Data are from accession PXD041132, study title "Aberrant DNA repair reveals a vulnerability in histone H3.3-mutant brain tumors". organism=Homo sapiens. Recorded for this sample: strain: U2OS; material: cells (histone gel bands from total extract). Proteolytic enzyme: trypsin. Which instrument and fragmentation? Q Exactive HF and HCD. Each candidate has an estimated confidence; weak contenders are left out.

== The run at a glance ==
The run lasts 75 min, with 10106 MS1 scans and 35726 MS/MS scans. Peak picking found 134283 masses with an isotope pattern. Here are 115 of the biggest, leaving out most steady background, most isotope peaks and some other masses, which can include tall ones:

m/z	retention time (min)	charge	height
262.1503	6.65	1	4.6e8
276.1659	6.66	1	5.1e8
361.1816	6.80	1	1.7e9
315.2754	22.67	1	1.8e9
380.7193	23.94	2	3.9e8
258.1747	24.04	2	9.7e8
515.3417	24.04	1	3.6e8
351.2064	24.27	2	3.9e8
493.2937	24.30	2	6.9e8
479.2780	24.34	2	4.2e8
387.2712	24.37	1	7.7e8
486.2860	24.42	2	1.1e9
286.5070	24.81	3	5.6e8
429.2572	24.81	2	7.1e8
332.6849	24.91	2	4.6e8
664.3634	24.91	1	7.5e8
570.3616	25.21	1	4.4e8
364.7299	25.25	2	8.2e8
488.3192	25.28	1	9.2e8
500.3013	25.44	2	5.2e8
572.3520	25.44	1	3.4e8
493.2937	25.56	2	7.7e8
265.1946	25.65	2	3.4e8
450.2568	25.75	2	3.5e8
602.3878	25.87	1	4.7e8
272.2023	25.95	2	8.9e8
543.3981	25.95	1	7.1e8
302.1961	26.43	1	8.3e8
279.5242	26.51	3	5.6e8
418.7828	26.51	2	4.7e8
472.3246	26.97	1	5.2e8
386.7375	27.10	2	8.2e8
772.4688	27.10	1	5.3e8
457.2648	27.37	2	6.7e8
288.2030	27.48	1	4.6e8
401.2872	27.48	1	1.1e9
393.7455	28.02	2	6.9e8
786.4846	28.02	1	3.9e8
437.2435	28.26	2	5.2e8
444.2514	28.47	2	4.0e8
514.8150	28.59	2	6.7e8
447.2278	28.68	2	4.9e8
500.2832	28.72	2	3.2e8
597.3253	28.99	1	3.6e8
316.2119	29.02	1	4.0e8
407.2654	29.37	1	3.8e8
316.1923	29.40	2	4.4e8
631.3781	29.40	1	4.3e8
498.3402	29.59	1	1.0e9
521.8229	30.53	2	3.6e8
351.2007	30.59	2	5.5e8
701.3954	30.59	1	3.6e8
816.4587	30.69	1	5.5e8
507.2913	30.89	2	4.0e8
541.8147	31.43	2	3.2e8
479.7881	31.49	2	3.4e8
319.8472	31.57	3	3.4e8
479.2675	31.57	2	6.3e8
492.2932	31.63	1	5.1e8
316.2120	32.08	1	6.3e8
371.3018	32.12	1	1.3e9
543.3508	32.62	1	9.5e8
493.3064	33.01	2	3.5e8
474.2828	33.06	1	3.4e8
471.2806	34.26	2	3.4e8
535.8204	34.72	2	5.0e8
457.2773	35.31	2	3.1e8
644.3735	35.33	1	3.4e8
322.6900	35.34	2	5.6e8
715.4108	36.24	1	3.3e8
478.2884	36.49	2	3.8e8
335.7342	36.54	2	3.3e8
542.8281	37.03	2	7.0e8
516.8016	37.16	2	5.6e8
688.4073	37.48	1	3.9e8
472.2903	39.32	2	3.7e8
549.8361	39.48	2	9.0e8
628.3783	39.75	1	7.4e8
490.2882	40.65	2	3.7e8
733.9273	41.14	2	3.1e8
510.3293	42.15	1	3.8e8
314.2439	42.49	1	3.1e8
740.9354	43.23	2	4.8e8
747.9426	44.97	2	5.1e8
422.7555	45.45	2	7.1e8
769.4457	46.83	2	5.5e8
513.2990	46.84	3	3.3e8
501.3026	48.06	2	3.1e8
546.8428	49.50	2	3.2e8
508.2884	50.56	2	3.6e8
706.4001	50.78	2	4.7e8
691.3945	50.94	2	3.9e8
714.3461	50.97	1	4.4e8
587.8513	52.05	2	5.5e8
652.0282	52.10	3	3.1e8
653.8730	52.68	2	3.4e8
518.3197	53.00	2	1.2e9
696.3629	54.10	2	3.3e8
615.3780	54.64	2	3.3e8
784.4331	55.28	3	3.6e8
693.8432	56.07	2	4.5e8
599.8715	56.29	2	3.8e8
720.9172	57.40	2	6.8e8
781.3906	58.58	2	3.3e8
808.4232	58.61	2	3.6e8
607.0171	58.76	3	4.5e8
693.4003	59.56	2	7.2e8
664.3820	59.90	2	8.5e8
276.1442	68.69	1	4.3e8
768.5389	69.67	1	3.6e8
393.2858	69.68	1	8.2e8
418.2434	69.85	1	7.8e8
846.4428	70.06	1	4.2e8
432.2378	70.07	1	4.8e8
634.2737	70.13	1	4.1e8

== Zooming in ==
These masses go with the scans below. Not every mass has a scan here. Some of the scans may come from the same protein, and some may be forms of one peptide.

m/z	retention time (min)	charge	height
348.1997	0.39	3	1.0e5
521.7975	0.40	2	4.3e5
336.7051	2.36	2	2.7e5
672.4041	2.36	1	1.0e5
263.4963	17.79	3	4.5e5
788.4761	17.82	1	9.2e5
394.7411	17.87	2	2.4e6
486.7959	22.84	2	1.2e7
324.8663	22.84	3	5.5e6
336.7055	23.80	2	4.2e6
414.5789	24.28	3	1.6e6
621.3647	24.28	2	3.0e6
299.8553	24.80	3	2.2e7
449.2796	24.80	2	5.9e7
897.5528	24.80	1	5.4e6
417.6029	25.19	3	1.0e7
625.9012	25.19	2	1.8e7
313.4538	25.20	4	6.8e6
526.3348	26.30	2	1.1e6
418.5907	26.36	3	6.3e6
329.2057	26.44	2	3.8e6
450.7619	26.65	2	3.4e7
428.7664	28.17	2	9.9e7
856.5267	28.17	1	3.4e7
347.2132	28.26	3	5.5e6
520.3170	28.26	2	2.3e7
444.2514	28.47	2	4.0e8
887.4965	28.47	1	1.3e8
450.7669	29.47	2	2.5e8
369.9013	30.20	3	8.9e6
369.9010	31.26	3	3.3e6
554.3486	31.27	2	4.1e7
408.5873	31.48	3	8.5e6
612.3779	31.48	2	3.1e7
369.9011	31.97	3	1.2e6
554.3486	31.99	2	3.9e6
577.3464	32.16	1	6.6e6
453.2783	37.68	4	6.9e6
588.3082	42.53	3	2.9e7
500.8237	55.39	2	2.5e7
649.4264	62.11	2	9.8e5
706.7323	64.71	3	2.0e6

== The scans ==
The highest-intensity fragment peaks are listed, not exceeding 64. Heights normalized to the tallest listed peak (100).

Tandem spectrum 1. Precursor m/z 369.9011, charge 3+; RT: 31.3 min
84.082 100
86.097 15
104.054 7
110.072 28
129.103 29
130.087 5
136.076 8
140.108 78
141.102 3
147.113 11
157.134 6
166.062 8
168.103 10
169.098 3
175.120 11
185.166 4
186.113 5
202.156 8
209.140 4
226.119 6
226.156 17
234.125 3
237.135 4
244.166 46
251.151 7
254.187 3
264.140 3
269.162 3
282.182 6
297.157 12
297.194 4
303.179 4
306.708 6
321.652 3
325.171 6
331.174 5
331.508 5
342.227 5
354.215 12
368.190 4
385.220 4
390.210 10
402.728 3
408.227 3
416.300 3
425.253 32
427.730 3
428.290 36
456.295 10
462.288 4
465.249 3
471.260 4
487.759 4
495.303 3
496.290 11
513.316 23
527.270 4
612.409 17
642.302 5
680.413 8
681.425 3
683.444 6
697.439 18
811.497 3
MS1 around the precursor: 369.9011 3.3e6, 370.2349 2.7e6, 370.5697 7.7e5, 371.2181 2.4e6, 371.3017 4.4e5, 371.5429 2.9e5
Candidate peptides:
1. KPAGAAK(+56.03)K(+56.03)PK (90%)
Protein: Histone H1.4 (H1-4, P10412) (or a close relative)
Explained peaks: 84.082 = immonium K-NH3, 129.103 = y1-H2O, 130.087 = y1-NH3, 147.113 = y1, 169.098 = b4-NH3++, 226.119 = internal-PAG, 226.156 = b2, 244.166 = y2, 297.157 = internal-PAGA, 297.194 = b3, 306.708 = y4++, 342.227 = y5++, 354.215 = b4, 408.227 = b5-NH3, 425.253 = b5, 428.290 = y3, 496.290 = b6, 612.409 = y4, 680.413 = b7, 683.444 = y5

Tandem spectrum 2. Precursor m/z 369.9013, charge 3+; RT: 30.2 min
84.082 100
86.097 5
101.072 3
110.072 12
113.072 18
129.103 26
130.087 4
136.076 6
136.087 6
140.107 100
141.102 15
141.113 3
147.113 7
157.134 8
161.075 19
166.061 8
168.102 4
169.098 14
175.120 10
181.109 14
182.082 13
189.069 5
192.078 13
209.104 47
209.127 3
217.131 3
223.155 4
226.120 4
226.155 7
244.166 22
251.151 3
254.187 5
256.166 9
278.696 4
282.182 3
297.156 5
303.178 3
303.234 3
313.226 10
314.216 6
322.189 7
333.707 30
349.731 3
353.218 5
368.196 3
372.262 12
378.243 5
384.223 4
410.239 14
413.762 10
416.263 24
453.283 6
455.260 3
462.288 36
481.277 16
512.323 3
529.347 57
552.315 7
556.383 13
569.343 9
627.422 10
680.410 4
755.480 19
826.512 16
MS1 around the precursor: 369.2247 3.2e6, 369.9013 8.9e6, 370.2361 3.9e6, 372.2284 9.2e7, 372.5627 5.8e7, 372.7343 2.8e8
Candidate peptides:
1. (+56.03)-KPAGAAK(+56.03)KPK (50%)
2. K(+56.03)PAGAAK(+56.03)KPK (35%)
Protein: Histone H1.4 (H1-4, P10412) (or a close relative)
Explained peaks (first sequence): 84.082 = immonium K-NH3, 129.103 = y1-H2O, 130.087 = y1-NH3, 147.113 = y1, 157.134 = a1, 226.120 = internal-PAG, 226.155 = y2-H2O, 244.166 = y2, 254.187 = a2, 278.696 = y4++, 282.182 = b2, 297.156 = internal-PAGA, 314.216 = y5++, 349.731 = y6++, 353.218 = b3, 368.196 = internal-PAGAA, 372.262 = y3, 378.243 = y7++, 384.223 = internal-GAAK(+56.03), 410.239 = b4, 413.762 = y8++, 453.283 = a5, 462.288 = y9++, 481.277 = b5, 552.315 = b6, 556.383 = y4, 627.422 = y5, 755.480 = y7, 826.512 = y8

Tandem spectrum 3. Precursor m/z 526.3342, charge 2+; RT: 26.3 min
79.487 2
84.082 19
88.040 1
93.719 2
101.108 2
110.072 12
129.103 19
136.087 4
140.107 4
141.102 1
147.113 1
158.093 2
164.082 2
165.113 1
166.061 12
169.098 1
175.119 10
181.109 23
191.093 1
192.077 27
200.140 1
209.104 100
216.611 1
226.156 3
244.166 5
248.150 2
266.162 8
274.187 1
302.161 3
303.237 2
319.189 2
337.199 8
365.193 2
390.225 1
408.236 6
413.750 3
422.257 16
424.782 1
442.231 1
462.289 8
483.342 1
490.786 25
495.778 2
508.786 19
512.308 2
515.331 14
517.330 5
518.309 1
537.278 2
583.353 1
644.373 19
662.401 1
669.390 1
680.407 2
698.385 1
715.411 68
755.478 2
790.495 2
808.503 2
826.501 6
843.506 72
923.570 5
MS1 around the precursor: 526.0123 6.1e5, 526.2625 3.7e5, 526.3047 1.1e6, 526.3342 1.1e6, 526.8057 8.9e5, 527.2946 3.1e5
Candidate peptides:
1. KPAGAAK(+56.03)KPK (40%)
Protein: Histone H1.4 (H1-4, P10412) (or a close relative), if the peptide is right
Explained peaks: 84.082 = immonium K-NH3, 101.108 = a1, 129.103 = y1-H2O, 147.113 = y1, 226.156 = b2, 244.166 = y2, 462.289 = y9++, 517.330 = p-H2O++, 662.401 = b7-H2O, 680.407 = b7, 755.478 = y7, 790.495 = b8-H2O, 808.503 = b8, 923.570 = y9

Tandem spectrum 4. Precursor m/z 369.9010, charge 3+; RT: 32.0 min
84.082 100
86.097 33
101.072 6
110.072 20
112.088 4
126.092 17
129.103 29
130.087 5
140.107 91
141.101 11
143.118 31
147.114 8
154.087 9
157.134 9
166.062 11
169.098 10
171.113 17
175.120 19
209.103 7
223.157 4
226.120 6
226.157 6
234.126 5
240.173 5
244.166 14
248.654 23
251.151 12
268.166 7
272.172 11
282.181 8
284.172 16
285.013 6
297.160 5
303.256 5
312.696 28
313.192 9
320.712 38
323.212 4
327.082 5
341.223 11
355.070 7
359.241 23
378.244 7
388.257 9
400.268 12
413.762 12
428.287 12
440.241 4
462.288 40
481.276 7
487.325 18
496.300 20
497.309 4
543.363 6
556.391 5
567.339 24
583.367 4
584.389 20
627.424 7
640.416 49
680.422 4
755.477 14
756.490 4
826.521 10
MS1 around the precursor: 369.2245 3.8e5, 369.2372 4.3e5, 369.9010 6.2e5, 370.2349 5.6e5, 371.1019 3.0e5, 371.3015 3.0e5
The same precursor as scan 1. A modification may sit on another residue here, which would move the fragments between the two sites. The peaks in common include that scan's b7, y1, y2 and y3.
Candidate peptides:
1. K(+56.03)PAGAAKK(+56.03)PK (85%)
Protein: Histone H1.4 (H1-4, P10412) (or a close relative)
Explained peaks: 84.082 = immonium K-NH3, 129.103 = y1-H2O, 130.087 = y1-NH3, 147.114 = y1, 157.134 = a1, 226.157 = y2-H2O, 244.166 = y2, 282.181 = b2, 341.223 = y6-NH3++, 378.244 = y7++, 413.762 = y8++, 428.287 = y3, 462.288 = y9++, 481.276 = b5, 556.391 = y4, 627.424 = y5, 680.422 = b7, 755.477 = y7, 826.521 = y8

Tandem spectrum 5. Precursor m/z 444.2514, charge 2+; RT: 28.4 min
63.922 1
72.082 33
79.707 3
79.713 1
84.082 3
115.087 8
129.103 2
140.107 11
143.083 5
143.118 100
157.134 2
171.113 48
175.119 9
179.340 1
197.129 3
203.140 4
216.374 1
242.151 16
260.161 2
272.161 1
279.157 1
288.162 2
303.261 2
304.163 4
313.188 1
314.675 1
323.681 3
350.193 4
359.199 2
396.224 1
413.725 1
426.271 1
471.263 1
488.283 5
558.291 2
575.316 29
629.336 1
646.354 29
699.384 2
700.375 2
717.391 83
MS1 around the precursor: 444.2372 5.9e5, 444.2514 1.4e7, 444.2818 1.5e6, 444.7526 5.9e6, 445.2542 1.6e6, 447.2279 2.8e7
Candidate peptides:
1. AVAASK(+56.03)ER (90%)
Protein: Histone H1.4 (H1-4, P10412) (or a close relative)
Explained peaks: 72.082 = immonium V, 115.087 = internal-AA-CO, 143.083 = internal-AA, 143.118 = a2, 171.113 = b2, 175.119 = y1, 242.151 = b3, 272.161 = internal-SK(+56.03), 279.157 = y4-H2O++, 288.162 = y4++, 304.163 = y2, 313.188 = b4, 314.675 = y5-H2O++, 323.681 = y5++, 350.193 = y6-H2O++, 359.199 = y6++, 471.263 = y3-NH3, 488.283 = y3, 558.291 = y4-NH3, 575.316 = y4, 646.354 = y5, 699.384 = y6-H2O, 717.391 = y6

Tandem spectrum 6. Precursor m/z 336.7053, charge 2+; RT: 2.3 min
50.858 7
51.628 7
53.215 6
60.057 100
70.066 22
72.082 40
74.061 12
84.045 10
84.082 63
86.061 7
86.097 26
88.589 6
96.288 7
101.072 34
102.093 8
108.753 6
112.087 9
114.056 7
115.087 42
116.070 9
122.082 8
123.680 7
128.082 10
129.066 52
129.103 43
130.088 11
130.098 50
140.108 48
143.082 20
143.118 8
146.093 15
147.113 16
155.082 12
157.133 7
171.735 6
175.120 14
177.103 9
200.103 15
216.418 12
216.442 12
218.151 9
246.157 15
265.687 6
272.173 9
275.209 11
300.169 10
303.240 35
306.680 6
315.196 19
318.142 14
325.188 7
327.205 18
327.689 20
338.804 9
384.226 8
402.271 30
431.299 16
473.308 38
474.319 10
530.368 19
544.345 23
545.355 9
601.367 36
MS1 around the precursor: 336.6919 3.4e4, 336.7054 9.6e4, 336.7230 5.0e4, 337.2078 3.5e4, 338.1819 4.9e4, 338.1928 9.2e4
Candidate peptides:
1. AGAAK(+56.03)AK (90%)
Protein: Histone H1.4 (H1-4, P10412) (or a close relative)
Explained peaks: 84.082 = immonium K-NH3, 101.072 = a2, 129.066 = b2, 129.103 = y1-H2O, 130.088 = y1-NH3, 147.113 = y1, 200.103 = b3, 218.151 = y2, 327.205 = internal-AAK(+56.03), 384.226 = internal-GAAK(+56.03), 402.271 = y3, 473.308 = y4, 544.345 = y5, 601.367 = y6

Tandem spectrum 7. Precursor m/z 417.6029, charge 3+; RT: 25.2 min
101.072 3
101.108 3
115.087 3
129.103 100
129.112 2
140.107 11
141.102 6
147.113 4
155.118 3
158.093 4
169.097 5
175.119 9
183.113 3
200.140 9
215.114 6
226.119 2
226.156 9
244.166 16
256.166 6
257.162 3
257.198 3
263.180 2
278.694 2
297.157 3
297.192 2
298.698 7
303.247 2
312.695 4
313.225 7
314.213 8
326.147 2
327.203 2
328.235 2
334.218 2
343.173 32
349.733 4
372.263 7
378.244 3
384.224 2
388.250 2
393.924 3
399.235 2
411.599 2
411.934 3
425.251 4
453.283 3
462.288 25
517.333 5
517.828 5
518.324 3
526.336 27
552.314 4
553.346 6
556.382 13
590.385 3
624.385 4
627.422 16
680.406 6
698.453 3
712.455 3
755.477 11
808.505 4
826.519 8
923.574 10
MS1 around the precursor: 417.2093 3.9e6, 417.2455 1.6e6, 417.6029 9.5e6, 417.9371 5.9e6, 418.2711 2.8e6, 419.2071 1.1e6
Relative to scan 4, the neutral mass is about 143.11 Da heavier. The peaks in common include that scan's y1, y2, y4, y5, y7, y7++, y8 and y9++. Shifted by that mass: scan 4's b5 to 624.385 (b7 here).
Candidate peptides:
1. AKKPAGAAK(+56.03)KPK (85%)
Protein: Histone H1.4 (H1-4, P10412)
Explained peaks: 101.108 = immonium K, 129.103 = y1-H2O, 141.102 = internal-PA-CO, 147.113 = y1, 169.097 = internal-PA, 183.113 = b2-NH3, 200.140 = b2, 226.119 = internal-PAG, 226.156 = y2-H2O, 244.166 = y2, 256.166 = internal-AK(+56.03), 257.198 = internal-KK, 278.694 = y4++, 297.157 = internal-PAGA, 297.192 = internal-KPA, 312.695 = b7++, 313.225 = internal-K(+56.03)K, 314.213 = y5++, 327.203 = internal-AAK(+56.03), 328.235 = b3, 349.733 = y6++, 372.263 = y3, 378.244 = y7++, 384.224 = internal-GAAK(+56.03), 393.924 = y11+++, 411.599 = p-H2O+++, 411.934 = p-NH3+++, 462.288 = y9++, 517.828 = y10-NH3++, 526.336 = y10++, 552.314 = internal-PAGAAK(+56.03), 553.346 = b6, 556.382 = y4, 590.385 = y11++, 624.385 = b7, 627.422 = y5, 698.453 = y6, 755.477 = y7, 826.519 = y8, 923.574 = y9

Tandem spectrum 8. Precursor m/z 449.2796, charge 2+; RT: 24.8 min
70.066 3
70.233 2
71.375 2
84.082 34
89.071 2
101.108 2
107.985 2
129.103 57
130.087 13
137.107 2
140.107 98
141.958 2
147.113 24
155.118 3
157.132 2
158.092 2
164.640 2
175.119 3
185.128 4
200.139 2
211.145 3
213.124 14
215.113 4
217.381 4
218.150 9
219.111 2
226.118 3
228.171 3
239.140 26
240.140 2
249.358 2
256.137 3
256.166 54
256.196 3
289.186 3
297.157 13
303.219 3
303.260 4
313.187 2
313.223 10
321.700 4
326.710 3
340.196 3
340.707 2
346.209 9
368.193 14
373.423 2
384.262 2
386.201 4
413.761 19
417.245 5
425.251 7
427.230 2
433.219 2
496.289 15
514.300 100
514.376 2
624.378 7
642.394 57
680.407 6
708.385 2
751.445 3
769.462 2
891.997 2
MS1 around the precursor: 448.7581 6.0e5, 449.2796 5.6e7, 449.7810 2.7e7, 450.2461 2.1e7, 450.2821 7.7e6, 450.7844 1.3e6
Candidate peptides:
1. AK(+56.03)KPAGAAK (90%)
Protein: Histone H1.4 (H1-4, P10412)
Explained peaks: 70.066 = immonium P, 84.082 = immonium K-NH3, 101.108 = immonium K, 129.103 = y1-H2O, 130.087 = y1-NH3, 147.113 = y1, 200.139 = y2-H2O, 218.150 = y2, 226.118 = internal-PAG, 228.171 = a2, 239.140 = b2-NH3, 256.166 = b2, 289.186 = y3, 297.157 = internal-PAGA, 313.187 = y7-NH3++, 313.223 = internal-K(+56.03)K, 321.700 = y7++, 340.707 = b7++, 346.209 = y4, 368.193 = internal-PAGAA, 384.262 = b3, 413.761 = y8++, 417.245 = y5, 514.300 = y6, 642.394 = y7, 680.407 = b7, 751.445 = b8

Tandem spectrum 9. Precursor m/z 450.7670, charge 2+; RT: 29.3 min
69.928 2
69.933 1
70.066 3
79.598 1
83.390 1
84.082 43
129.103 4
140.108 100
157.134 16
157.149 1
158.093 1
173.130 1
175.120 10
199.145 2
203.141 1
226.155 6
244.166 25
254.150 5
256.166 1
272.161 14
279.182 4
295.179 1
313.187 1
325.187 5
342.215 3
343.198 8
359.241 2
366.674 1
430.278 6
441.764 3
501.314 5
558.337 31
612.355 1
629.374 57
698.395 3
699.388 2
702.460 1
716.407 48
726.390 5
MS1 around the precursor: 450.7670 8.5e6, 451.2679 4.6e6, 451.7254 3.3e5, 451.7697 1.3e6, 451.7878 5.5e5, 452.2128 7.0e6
Candidate peptides:
1. K(+56.03)SAGAAK(+56.03)R (75%)
2. (+56.03)-KSAGAAK(+56.03)R (15%)
Protein: Histone H1.4 (H1-4, P10412)
Explained peaks (first sequence): 157.134 = a1, 158.093 = y1-NH3, 175.120 = y1, 244.166 = a2, 254.150 = b2-H2O, 256.166 = internal-AK(+56.03), 272.161 = b2, 325.187 = b3-H2O, 342.215 = y2-NH3, 343.198 = b3, 359.241 = y2, 430.278 = y3, 441.764 = p-H2O++, 501.314 = y4, 558.337 = y5, 629.374 = y6, 698.395 = y7-H2O, 716.407 = y7

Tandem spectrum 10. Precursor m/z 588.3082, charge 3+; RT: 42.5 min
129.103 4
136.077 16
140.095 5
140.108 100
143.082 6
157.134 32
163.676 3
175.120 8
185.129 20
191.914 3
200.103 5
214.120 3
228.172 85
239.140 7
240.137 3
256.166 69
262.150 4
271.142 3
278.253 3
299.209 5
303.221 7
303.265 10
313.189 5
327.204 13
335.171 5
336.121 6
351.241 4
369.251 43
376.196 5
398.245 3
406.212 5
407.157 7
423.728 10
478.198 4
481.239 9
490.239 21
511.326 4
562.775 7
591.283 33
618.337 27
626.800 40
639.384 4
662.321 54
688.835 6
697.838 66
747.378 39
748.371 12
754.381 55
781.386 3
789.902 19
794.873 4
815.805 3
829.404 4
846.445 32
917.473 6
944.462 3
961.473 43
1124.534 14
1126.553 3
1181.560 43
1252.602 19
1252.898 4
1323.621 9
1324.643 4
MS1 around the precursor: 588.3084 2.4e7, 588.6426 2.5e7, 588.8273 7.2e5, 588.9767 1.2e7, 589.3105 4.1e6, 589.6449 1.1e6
Candidate peptides:
1. K(+56.03)ALAAAGYDVEKNNSR (60%)
2. (+56.03)-KALAAAGYDVEKNNSR (30%)
Protein: Histone H1.4 (H1-4, P10412) (or a close relative)
Explained peaks (first sequence): 136.077 = immonium Y, 143.082 = internal-AA, 157.134 = a1, 175.120 = y1, 185.129 = b3++, 200.103 = internal-AAG, 214.120 = internal-AAA, 228.172 = a2, 239.140 = b2-NH3, 256.166 = b2, 262.150 = y2, 271.142 = internal-AAAG, 327.204 = internal-ALAA, 336.121 = internal-GYD, 351.241 = b3-H2O, 369.251 = b3, 376.196 = y3, 407.157 = internal-AGYD, 423.728 = y7++, 481.239 = y8++, 490.239 = y4, 511.326 = b5, 562.775 = y9++, 591.283 = y10++, 618.337 = y5, 626.800 = y11++, 639.384 = b7, 662.321 = y12++, 688.835 = y13-H2O++, 697.838 = y13++, 747.378 = y6, 754.381 = y14++, 781.386 = y15-NH3++, 789.902 = y15++, 846.445 = y7, 917.473 = b9, 961.473 = y8, 1124.534 = y9, 1181.560 = y10, 1252.602 = y11, 1323.621 = y12

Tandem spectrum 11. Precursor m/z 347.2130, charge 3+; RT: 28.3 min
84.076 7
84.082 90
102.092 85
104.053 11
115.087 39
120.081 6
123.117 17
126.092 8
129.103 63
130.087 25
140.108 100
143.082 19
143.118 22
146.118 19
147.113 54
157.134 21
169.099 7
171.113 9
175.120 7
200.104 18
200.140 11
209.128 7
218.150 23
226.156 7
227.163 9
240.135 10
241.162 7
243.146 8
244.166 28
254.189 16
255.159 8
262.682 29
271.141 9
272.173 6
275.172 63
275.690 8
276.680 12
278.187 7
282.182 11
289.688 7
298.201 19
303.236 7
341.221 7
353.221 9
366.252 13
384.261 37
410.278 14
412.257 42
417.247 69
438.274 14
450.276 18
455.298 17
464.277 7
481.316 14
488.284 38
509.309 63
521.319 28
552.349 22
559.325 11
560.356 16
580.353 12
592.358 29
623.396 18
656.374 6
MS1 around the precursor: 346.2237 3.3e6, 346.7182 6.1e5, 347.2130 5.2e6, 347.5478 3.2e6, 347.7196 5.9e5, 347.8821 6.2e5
Candidate peptides:
1. AKK(+56.03)PAAAAGAK (85%)
Protein: Histone H1.4 (H1-4, P10412)
Explained peaks: 84.082 = immonium K-NH3, 129.103 = y1-H2O, 130.087 = y1-NH3, 147.113 = y1, 200.104 = internal-AAG, 200.140 = b2, 209.128 = y5++, 218.150 = y2, 240.135 = internal-PAA, 241.162 = b4++, 271.141 = internal-AAAG, 275.172 = y3, 276.680 = b5++, 353.221 = internal-K(+56.03)PA, 366.252 = b3-H2O, 384.261 = b3, 410.278 = internal-KK(+56.03)P, 417.247 = y5, 481.316 = b4, 488.284 = y6, 552.349 = b5, 559.325 = y7, 623.396 = b6, 656.374 = y8

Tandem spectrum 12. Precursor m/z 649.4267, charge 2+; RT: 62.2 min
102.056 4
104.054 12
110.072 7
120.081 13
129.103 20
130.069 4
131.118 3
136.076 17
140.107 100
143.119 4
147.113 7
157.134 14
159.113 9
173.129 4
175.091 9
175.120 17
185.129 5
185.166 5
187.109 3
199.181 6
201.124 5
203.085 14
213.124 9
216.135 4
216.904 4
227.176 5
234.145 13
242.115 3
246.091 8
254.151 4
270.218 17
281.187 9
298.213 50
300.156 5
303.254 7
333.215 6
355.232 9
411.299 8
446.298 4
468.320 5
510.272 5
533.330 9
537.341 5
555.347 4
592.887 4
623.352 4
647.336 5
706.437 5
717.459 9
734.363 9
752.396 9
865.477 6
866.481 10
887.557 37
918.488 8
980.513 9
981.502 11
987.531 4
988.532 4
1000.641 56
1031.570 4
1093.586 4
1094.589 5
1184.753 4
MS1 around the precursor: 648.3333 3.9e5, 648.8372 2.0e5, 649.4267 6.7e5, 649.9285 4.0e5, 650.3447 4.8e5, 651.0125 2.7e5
Candidate peptides:
1. IK(+56.03)LGLK(+56.03)SLVSK (45%)
2. IK(+56.03)LGIK(+56.03)SLVSK (45%)
Protein: Histone H1.4 (H1-4, P10412) (or a close relative)
Explained peaks (first sequence): 129.103 = y1-H2O, 147.113 = y1, 216.135 = y2-H2O, 234.145 = y2, 270.218 = a2, 281.187 = b2-NH3, 298.213 = b2, 333.215 = y3, 355.232 = internal-K(+56.03)LG, 411.299 = b3, 446.298 = y4, 468.320 = b4, 533.330 = y5, 592.887 = y10++, 717.459 = y6, 887.557 = y8, 1000.641 = y9, 1184.753 = y10

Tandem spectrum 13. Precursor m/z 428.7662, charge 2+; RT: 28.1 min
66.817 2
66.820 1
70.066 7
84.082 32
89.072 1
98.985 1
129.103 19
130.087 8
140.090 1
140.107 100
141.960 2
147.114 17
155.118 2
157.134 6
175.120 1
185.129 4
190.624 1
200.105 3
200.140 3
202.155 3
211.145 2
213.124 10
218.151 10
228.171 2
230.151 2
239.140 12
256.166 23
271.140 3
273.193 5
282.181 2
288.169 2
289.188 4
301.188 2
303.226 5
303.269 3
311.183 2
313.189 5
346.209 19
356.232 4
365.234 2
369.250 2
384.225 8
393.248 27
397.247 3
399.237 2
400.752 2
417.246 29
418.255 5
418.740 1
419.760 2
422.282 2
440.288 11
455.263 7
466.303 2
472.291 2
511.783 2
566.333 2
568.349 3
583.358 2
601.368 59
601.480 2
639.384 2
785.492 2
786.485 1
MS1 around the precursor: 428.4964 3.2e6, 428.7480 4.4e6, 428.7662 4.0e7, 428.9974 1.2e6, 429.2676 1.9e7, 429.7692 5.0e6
Candidate peptides:
1. AK(+56.03)K(+56.03)AGAAK (90%)
Protein: Histone H1.4 (H1-4, P10412) (or a close relative)
Explained peaks: 84.082 = immonium K-NH3, 129.103 = y1-H2O, 130.087 = y1-NH3, 147.114 = y1, 200.105 = internal-AGA, 200.140 = y2-H2O, 218.151 = y2, 228.171 = a2, 239.140 = b2-NH3, 256.166 = b2, 271.140 = internal-AGAA, 289.188 = y3, 301.188 = y6++, 313.189 = internal-K(+56.03)AG, 346.209 = y4, 369.250 = internal-K(+56.03)K(+56.03), 384.225 = internal-K(+56.03)AGA, 393.248 = y7++, 417.246 = y5, 419.760 = p-H2O++, 422.282 = b3-H2O, 440.288 = b3, 568.349 = b5, 601.368 = y6, 639.384 = b6, 785.492 = y7

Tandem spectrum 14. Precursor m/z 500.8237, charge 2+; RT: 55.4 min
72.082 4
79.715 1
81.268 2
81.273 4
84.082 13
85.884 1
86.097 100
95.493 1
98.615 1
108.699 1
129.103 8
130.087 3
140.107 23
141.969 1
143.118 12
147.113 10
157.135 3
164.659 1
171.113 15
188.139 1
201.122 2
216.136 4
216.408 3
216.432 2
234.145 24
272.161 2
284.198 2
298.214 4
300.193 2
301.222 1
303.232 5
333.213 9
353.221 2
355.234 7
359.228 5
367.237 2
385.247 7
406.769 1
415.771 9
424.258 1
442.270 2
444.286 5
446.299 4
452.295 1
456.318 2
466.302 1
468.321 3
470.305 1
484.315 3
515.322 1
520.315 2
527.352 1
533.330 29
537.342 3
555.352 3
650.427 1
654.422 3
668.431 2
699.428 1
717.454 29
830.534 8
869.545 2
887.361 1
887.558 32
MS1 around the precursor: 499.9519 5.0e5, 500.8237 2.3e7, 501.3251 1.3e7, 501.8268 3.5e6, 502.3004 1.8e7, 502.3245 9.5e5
Candidate peptides:
1. LGLK(+56.03)SLVSK (45%)
2. LGIK(+56.03)SLVSK (45%)
Protein: Histone H1.4 (H1-4, P10412) (or a close relative)
Explained peaks (first sequence): 72.082 = immonium V, 84.082 = immonium K-NH3, 86.097 = immonium L/I, 129.103 = y1-H2O, 130.087 = y1-NH3, 143.118 = a2, 147.113 = y1, 171.113 = b2, 201.122 = internal-SL, 216.136 = y2-H2O, 234.145 = y2, 272.161 = internal-K(+56.03)S, 284.198 = b3, 298.214 = internal-LK(+56.03), 300.193 = internal-SLV, 333.213 = y3, 355.234 = internal-GLK(+56.03), 359.228 = y6++, 367.237 = internal-LK(+56.03)S-H2O, 385.247 = internal-LK(+56.03)S, 406.769 = y7-H2O++, 415.771 = y7++, 442.270 = internal-GLK(+56.03)S, 444.286 = y8++, 446.299 = y4, 468.321 = b4, 484.315 = internal-K(+56.03)SLV, 515.322 = y5-H2O, 533.330 = y5, 537.342 = b5-H2O, 555.352 = b5, 650.427 = b6-H2O, 668.431 = b6, 717.454 = y6, 830.534 = y7, 869.545 = y8-H2O, 887.558 = y8

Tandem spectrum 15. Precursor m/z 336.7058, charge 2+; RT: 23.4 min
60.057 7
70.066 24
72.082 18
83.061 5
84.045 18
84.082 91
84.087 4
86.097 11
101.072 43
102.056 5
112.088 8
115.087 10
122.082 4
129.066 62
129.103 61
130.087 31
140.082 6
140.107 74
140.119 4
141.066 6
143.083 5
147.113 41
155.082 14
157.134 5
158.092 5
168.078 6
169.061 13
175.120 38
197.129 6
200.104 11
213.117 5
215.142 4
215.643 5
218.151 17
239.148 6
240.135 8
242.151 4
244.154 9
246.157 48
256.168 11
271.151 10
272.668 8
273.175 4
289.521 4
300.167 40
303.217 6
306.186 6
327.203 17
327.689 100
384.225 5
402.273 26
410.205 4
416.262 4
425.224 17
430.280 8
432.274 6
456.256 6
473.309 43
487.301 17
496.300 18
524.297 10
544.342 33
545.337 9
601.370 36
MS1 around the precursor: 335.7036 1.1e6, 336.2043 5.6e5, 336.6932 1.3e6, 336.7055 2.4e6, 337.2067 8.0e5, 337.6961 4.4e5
Same precursor as scan 6, but 21 min later. The peaks in common include scan 6's b2, b3, y1, y2, y3, y4, y5 and y6.
Candidate peptides:
1. AGAAK(+56.03)AK (90%)
Protein: Histone H1.4 (H1-4, P10412) (or a close relative)
Explained peaks: 84.082 = immonium K-NH3, 101.072 = a2, 129.066 = b2, 129.103 = y1-H2O, 130.087 = y1-NH3, 147.113 = y1, 200.104 = b3, 218.151 = y2, 327.203 = internal-AAK(+56.03), 384.225 = internal-GAAK(+56.03), 402.273 = y3, 473.309 = y4, 544.342 = y5, 601.370 = y6

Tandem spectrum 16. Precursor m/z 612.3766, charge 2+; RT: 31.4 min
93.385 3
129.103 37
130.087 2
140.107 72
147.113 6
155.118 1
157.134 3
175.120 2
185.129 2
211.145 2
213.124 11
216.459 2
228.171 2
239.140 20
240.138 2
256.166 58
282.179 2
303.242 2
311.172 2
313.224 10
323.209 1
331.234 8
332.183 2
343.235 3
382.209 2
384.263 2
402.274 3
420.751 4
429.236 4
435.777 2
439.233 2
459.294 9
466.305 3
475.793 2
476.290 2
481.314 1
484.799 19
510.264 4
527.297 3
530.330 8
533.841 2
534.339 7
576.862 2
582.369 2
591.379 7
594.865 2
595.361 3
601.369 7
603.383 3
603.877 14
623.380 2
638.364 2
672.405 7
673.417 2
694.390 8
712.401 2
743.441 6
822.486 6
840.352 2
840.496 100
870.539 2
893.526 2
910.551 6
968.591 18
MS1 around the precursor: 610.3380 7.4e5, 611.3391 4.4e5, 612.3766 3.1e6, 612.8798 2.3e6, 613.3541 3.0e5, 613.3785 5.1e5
Against scan 11, this peptide measures about 184.12 Da heavier. Shared peaks include that scan's b3, b4 and y1. Moved by the same mass: scan 11's y2 to 402.274 (y3 here), y3 to 459.294 (y4 here), y5 to 601.369 (y6 here), y6 to 672.405 (y7 here), y7 to 743.441 (y8 here).
Candidate peptides:
1. AK(+56.03)KPAAAAGAK(+56.03)K (90%)
Protein: Histone H1.4 (H1-4, P10412)
Explained peaks: 129.103 = y1-H2O, 130.087 = y1-NH3, 147.113 = y1, 228.171 = a2, 239.140 = b2-NH3, 256.166 = b2, 311.172 = internal-PAAA, 313.224 = y2-H2O, 331.234 = y2, 382.209 = internal-PAAAA, 384.263 = b3, 402.274 = y3, 420.751 = y9++, 439.233 = internal-PAAAAG, 459.294 = y4, 476.290 = y10-NH3++, 481.314 = b4, 484.799 = y10++, 530.330 = y5, 534.339 = b5-H2O, 576.862 = y11++, 601.369 = y6, 672.405 = y7, 743.441 = y8, 822.486 = b9, 840.496 = y9, 893.526 = b10, 968.591 = y10

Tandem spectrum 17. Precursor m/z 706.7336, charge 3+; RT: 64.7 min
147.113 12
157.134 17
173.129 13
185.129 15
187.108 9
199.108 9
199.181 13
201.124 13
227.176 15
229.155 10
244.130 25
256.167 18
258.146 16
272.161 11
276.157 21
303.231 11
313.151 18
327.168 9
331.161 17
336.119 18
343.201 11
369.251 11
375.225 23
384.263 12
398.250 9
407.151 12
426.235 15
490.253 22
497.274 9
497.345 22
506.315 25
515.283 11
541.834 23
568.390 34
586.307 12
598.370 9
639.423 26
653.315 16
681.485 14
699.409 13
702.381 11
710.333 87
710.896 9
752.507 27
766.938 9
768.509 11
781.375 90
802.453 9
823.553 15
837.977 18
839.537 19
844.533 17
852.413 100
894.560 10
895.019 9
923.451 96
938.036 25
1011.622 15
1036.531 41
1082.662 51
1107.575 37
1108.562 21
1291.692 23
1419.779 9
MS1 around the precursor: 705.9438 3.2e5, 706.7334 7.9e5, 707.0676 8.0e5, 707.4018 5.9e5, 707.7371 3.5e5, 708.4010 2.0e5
Candidate peptides:
1. SGVSLAALKK(+56.03)ALAAAGYDVEK (90%)
Protein: Histone H1.4 (H1-4, P10412) (or a close relative)
Explained peaks: 147.113 = y1, 157.134 = internal-LA-CO, 173.129 = internal-SL-CO, 185.129 = internal-LA, 187.108 = internal-VS, 201.124 = internal-SL, 244.130 = b3, 256.167 = internal-K(+56.03)A, 258.146 = y2-H2O, 272.161 = internal-SLA, 276.157 = y2, 313.151 = b4-H2O, 331.161 = b4, 336.119 = internal-GYD, 343.201 = internal-SLAA, 369.251 = internal-K(+56.03)AL, 375.225 = y3, 384.263 = internal-KK(+56.03)A, 426.235 = b5-H2O, 490.253 = y4, 497.274 = b6-H2O, 497.345 = internal-ALKK(+56.03), 506.315 = b10++, 515.283 = b6, 541.834 = b11++, 598.370 = b12++, 653.315 = y5, 699.409 = b8, 710.333 = y6, 766.938 = y14++, 781.375 = y7, 802.453 = y15++, 837.977 = y16++, 852.413 = y8, 923.451 = y9, 938.036 = y18++, 1011.622 = b10, 1036.531 = y10, 1082.662 = b11, 1107.575 = y11, 1291.692 = y12, 1419.779 = y13

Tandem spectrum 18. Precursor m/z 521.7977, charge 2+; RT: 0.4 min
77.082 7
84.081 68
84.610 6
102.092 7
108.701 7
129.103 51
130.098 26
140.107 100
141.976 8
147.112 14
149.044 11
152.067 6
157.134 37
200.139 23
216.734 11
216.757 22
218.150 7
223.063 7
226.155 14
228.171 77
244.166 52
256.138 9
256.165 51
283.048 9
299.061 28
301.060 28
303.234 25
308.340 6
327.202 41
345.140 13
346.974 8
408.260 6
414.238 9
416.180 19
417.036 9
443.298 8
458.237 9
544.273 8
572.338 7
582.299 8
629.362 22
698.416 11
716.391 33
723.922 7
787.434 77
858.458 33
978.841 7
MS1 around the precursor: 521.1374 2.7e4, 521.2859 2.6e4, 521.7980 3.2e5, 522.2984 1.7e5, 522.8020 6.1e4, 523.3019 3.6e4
Candidate peptides:
1. K(+56.03)AASGEAKPK (90%)
Protein: Histone H1.4 (H1-4, P10412) (or a close relative)
Explained peaks: 84.081 = immonium K-NH3, 129.103 = y1-H2O, 147.112 = y1, 157.134 = a1, 200.139 = internal-AK, 226.155 = y2-H2O, 228.171 = a2, 244.166 = y2, 256.165 = b2, 327.202 = b3, 345.140 = internal-ASGE, 414.238 = b4, 443.298 = y4, 572.338 = y5, 582.299 = b6-H2O, 629.362 = y6, 716.391 = y7, 787.434 = y8, 858.458 = y9

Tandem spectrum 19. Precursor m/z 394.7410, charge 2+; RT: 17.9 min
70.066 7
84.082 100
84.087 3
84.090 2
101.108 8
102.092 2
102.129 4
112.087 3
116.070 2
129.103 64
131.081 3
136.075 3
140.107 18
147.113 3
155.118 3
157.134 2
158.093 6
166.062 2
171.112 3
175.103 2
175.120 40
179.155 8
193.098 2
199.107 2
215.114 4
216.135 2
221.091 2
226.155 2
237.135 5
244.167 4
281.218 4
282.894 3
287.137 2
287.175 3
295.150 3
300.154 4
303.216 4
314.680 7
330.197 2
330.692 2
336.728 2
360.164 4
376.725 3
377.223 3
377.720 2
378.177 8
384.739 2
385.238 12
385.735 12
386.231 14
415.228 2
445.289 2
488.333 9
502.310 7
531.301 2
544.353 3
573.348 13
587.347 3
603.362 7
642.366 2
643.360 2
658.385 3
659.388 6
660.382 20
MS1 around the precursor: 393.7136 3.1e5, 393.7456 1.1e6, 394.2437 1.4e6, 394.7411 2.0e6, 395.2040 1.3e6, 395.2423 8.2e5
Candidate peptides:
1. KSAGAAKR (99%)
Protein: Histone H1.4 (H1-4, P10412)
Explained peaks: 84.082 = immonium K-NH3, 101.108 = a1, 112.087 = immonium R-NH3, 158.093 = y1-NH3, 175.120 = y1, 199.107 = b2-NH3, 216.135 = b2, 287.137 = internal-SAGA, 287.175 = b3, 303.216 = y2, 330.692 = y7++, 385.735 = p-H2O++, 386.231 = p-NH3++, 415.228 = b5, 445.289 = y4, 502.310 = y5, 573.348 = y6, 642.366 = y7-H2O, 643.360 = y7-NH3, 660.382 = y7

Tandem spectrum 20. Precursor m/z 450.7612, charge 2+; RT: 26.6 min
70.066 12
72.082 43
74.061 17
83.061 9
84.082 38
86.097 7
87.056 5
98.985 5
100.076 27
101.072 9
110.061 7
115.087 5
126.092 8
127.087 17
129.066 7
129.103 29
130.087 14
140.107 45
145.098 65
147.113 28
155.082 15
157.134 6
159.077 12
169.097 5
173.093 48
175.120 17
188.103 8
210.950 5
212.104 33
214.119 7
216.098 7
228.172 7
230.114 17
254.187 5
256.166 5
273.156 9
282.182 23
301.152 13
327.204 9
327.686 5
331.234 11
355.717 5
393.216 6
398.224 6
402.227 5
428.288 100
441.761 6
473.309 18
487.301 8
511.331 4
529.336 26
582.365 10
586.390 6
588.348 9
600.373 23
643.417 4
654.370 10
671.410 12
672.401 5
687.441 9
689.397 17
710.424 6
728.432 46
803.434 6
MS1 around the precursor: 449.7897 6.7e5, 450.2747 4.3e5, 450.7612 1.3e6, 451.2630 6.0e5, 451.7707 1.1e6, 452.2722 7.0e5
Candidate peptides:
1. ATGAATPK(+56.03)K (90%)
Protein: Histone H1.4 (H1-4, P10412)
Explained peaks: 70.066 = immonium P, 74.061 = immonium T, 84.082 = immonium K-NH3, 101.072 = internal-GA-CO, 129.066 = internal-GA, 129.103 = y1-H2O, 130.087 = y1-NH3, 145.098 = a2, 147.113 = y1, 155.082 = b2-H2O, 159.077 = internal-TG, 173.093 = b2, 212.104 = b3-H2O, 230.114 = b3, 254.187 = internal-PK(+56.03)-CO, 256.166 = y4-H2O++, 273.156 = a4, 282.182 = internal-PK(+56.03), 301.152 = b4, 327.204 = y6-H2O++, 331.234 = y2, 355.717 = y7-H2O++, 428.288 = y3, 441.761 = p-H2O++, 511.331 = y4-H2O, 529.336 = y4, 582.365 = y5-H2O, 600.373 = y5, 671.410 = y6, 710.424 = y7-H2O, 728.432 = y7

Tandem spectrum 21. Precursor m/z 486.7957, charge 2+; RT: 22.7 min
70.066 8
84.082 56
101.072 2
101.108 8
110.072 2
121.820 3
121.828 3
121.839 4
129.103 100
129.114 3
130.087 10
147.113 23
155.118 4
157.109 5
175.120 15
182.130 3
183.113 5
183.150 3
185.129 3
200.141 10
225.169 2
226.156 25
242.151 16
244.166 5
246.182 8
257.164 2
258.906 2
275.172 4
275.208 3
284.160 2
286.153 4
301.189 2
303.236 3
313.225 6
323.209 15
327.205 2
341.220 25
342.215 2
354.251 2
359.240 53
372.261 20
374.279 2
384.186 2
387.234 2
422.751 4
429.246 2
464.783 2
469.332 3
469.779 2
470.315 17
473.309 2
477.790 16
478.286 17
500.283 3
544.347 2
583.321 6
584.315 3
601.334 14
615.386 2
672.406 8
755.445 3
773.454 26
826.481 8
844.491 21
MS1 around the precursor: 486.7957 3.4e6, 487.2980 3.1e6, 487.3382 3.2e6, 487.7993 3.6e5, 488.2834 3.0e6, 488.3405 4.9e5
Candidate peptides:
1. KATGAATPKK (99%)
Protein: Histone H1.4 (H1-4, P10412)
Explained peaks: 70.066 = immonium P, 84.082 = immonium K-NH3, 101.108 = a1, 129.103 = y1-H2O, 130.087 = y1-NH3, 147.113 = y1, 182.130 = b2-H2O, 183.113 = b2-NH3, 200.141 = b2, 275.208 = y2, 284.160 = b3-NH3, 301.189 = b3, 327.205 = internal-TPK, 354.251 = y3-H2O, 372.261 = y3, 387.234 = y8++, 422.751 = y9++, 429.246 = b5, 473.309 = y4, 477.790 = p-H2O++, 478.286 = p-NH3++, 500.283 = b6, 544.347 = y5, 583.321 = b7-H2O, 601.334 = b7, 615.386 = y6, 672.406 = y7, 755.445 = y8-H2O, 773.454 = y8, 826.481 = b9, 844.491 = y9

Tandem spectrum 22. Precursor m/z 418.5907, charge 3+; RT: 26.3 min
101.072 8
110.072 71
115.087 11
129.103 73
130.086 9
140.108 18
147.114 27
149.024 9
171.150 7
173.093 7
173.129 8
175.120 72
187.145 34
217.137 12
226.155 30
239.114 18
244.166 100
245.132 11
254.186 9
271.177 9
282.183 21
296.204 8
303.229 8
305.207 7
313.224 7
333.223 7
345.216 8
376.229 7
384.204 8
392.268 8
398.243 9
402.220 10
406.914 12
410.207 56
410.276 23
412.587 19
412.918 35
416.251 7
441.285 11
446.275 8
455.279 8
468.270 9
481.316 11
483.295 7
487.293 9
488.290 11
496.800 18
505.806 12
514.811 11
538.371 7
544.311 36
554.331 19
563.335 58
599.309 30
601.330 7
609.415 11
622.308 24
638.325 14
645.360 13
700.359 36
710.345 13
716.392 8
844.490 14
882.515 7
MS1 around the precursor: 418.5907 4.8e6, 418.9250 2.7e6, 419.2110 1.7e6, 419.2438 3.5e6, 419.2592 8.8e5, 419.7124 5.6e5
Candidate peptides:
1. KPK(+56.03)KATGAATPK (60%)
2. K(+56.03)PKKATGAATPK (25%)
Protein: Histone H1.4 (H1-4, P10412)
Explained peaks (first sequence): 129.103 = y1-H2O, 130.086 = y1-NH3, 147.114 = y1, 173.093 = internal-AT, 226.155 = b2, 244.166 = y2, 254.186 = internal-PK(+56.03)-CO, 282.183 = internal-PK(+56.03), 296.204 = b5-H2O++, 305.207 = b5++, 313.224 = internal-K(+56.03)K, 345.216 = y3, 392.268 = b3-H2O, 398.243 = y4-H2O, 410.276 = b3, 412.587 = p-H2O+++, 412.918 = p-NH3+++, 416.251 = y4, 446.275 = b9-H2O++, 455.279 = b9++, 481.316 = internal-PK(+56.03)KA, 487.293 = y5, 496.800 = b10-H2O++, 505.806 = b10++, 514.811 = y10++, 538.371 = b4, 544.311 = y6, 554.331 = b11++, 563.335 = y11++, 609.415 = b5, 645.360 = y7, 716.392 = y8, 844.490 = y9

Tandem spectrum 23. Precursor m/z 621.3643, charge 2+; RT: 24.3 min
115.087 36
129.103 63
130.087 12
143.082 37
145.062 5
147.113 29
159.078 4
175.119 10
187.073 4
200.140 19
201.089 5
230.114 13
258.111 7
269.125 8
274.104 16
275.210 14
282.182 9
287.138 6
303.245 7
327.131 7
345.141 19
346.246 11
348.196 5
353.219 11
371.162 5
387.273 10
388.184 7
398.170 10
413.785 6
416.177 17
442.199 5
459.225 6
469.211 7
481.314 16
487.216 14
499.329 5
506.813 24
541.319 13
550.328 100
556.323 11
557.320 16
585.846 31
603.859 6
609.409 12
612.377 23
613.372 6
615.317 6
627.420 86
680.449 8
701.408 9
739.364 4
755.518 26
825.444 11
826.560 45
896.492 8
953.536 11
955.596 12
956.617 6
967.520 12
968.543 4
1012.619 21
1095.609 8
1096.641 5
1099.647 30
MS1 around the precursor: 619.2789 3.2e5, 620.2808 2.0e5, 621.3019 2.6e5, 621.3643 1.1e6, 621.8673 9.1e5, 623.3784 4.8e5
Candidate peptides:
1. AASGEAKPK(+56.03)AKK (85%)
Protein: Histone H1.4 (H1-4, P10412) (or a close relative)
Explained peaks: 115.087 = a2, 129.103 = y1-H2O, 130.087 = y1-NH3, 143.082 = b2, 145.062 = internal-SG, 147.113 = y1, 159.078 = internal-AS, 187.073 = internal-GE, 200.140 = internal-AK, 201.089 = internal-EA, 230.114 = b3, 258.111 = internal-GEA, 269.125 = b4-H2O, 274.104 = internal-SGE, 275.210 = y2, 282.182 = internal-PK(+56.03), 287.138 = b4, 345.141 = internal-ASGE, 346.246 = y3, 353.219 = internal-PK(+56.03)A, 388.184 = a5, 398.170 = b5-H2O, 413.785 = y7++, 416.177 = b5, 469.211 = b6-H2O, 481.314 = internal-AKPK(+56.03), 487.216 = b6, 506.813 = y9++, 541.319 = y10-H2O++, 550.328 = y10++, 585.846 = y11++, 615.317 = b7, 627.420 = y5, 755.518 = y6, 826.560 = y7, 896.492 = b9, 955.596 = y8, 967.520 = b10, 1012.619 = y9, 1095.609 = b11, 1099.647 = y10

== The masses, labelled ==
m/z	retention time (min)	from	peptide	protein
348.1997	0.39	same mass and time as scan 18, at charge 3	K(+56.03)AASGEAKPK	H1-4 (or a close relative)
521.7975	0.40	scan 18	K(+56.03)AASGEAKPK	H1-4 (or a close relative)
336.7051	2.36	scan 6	AGAAK(+56.03)AK	H1-4 (or a close relative)
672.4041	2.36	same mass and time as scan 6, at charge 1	AGAAK(+56.03)AK	H1-4 (or a close relative)
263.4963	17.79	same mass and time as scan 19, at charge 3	KSAGAAKR	H1-4
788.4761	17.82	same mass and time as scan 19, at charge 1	KSAGAAKR	H1-4
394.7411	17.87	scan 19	KSAGAAKR	H1-4
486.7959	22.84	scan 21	KATGAATPKK	H1-4
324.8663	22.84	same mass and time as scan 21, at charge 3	KATGAATPKK	H1-4
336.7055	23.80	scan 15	AGAAK(+56.03)AK	H1-4 (or a close relative)
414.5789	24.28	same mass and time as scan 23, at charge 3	AASGEAKPK(+56.03)AKK	H1-4 (or a close relative)
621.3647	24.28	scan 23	AASGEAKPK(+56.03)AKK	H1-4 (or a close relative)
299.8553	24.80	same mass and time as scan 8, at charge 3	AK(+56.03)KPAGAAK	H1-4
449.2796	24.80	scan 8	AK(+56.03)KPAGAAK	H1-4
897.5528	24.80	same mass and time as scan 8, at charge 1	AK(+56.03)KPAGAAK	H1-4
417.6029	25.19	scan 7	AKKPAGAAK(+56.03)KPK	H1-4
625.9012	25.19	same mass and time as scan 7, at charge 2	AKKPAGAAK(+56.03)KPK	H1-4
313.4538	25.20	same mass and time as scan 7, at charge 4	AKKPAGAAK(+56.03)KPK	H1-4
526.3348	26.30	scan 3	KPAGAAK(+56.03)KPK (only a guess)	H1-4 (or a close relative), if the peptide is right
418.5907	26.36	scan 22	KPK(+56.03)KATGAATPK (site uncertain)	H1-4
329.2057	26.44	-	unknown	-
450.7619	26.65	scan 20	ATGAATPK(+56.03)K	H1-4
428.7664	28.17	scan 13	AK(+56.03)K(+56.03)AGAAK	H1-4 (or a close relative)
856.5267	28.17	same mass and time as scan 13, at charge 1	AK(+56.03)K(+56.03)AGAAK	H1-4 (or a close relative)
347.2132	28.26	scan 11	AKK(+56.03)PAAAAGAK	H1-4
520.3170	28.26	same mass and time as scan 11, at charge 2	AKK(+56.03)PAAAAGAK	H1-4
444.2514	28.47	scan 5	AVAASK(+56.03)ER	H1-4 (or a close relative)
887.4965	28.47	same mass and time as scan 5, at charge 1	AVAASK(+56.03)ER	H1-4 (or a close relative)
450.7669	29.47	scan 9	K(+56.03)SAGAAK(+56.03)R (site uncertain)	H1-4
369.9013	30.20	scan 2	(+56.03)-KPAGAAK(+56.03)KPK (site uncertain)	H1-4 (or a close relative)
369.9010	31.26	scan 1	KPAGAAK(+56.03)K(+56.03)PK	H1-4 (or a close relative)
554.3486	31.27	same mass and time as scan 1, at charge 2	KPAGAAK(+56.03)K(+56.03)PK	H1-4 (or a close relative)
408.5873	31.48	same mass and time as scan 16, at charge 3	AK(+56.03)KPAAAAGAK(+56.03)K	H1-4
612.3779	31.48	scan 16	AK(+56.03)KPAAAAGAK(+56.03)K	H1-4
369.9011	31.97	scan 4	K(+56.03)PAGAAKK(+56.03)PK	H1-4 (or a close relative)
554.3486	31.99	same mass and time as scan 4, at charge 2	K(+56.03)PAGAAKK(+56.03)PK	H1-4 (or a close relative)
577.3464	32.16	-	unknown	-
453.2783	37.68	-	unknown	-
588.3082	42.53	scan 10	K(+56.03)ALAAAGYDVEKNNSR (site uncertain)	H1-4 (or a close relative)
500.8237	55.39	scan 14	LGLK(+56.03)SLVSK (I or L uncertain)	H1-4 (or a close relative)
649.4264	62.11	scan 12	IK(+56.03)LGLK(+56.03)SLVSK (I or L uncertain)	H1-4 (or a close relative)
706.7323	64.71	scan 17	SGVSLAALKK(+56.03)ALAAAGYDVEK	H1-4 (or a close relative)

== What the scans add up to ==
- Scans 1, 2, 4, 5, 6, 7, 8, 9, 10, 11, 12, 13, 14, 15, 16, 17, 18, 19, 20, 21, 22 and 23: 18 peptides of Histone H1.4 (H1-4, P10412). These scans cover residues 26-33, 47-90, 110-149 and 158-169 of its 219 residues. 10 of the peptides could also come from a close relative. Scan 3 may belong here too.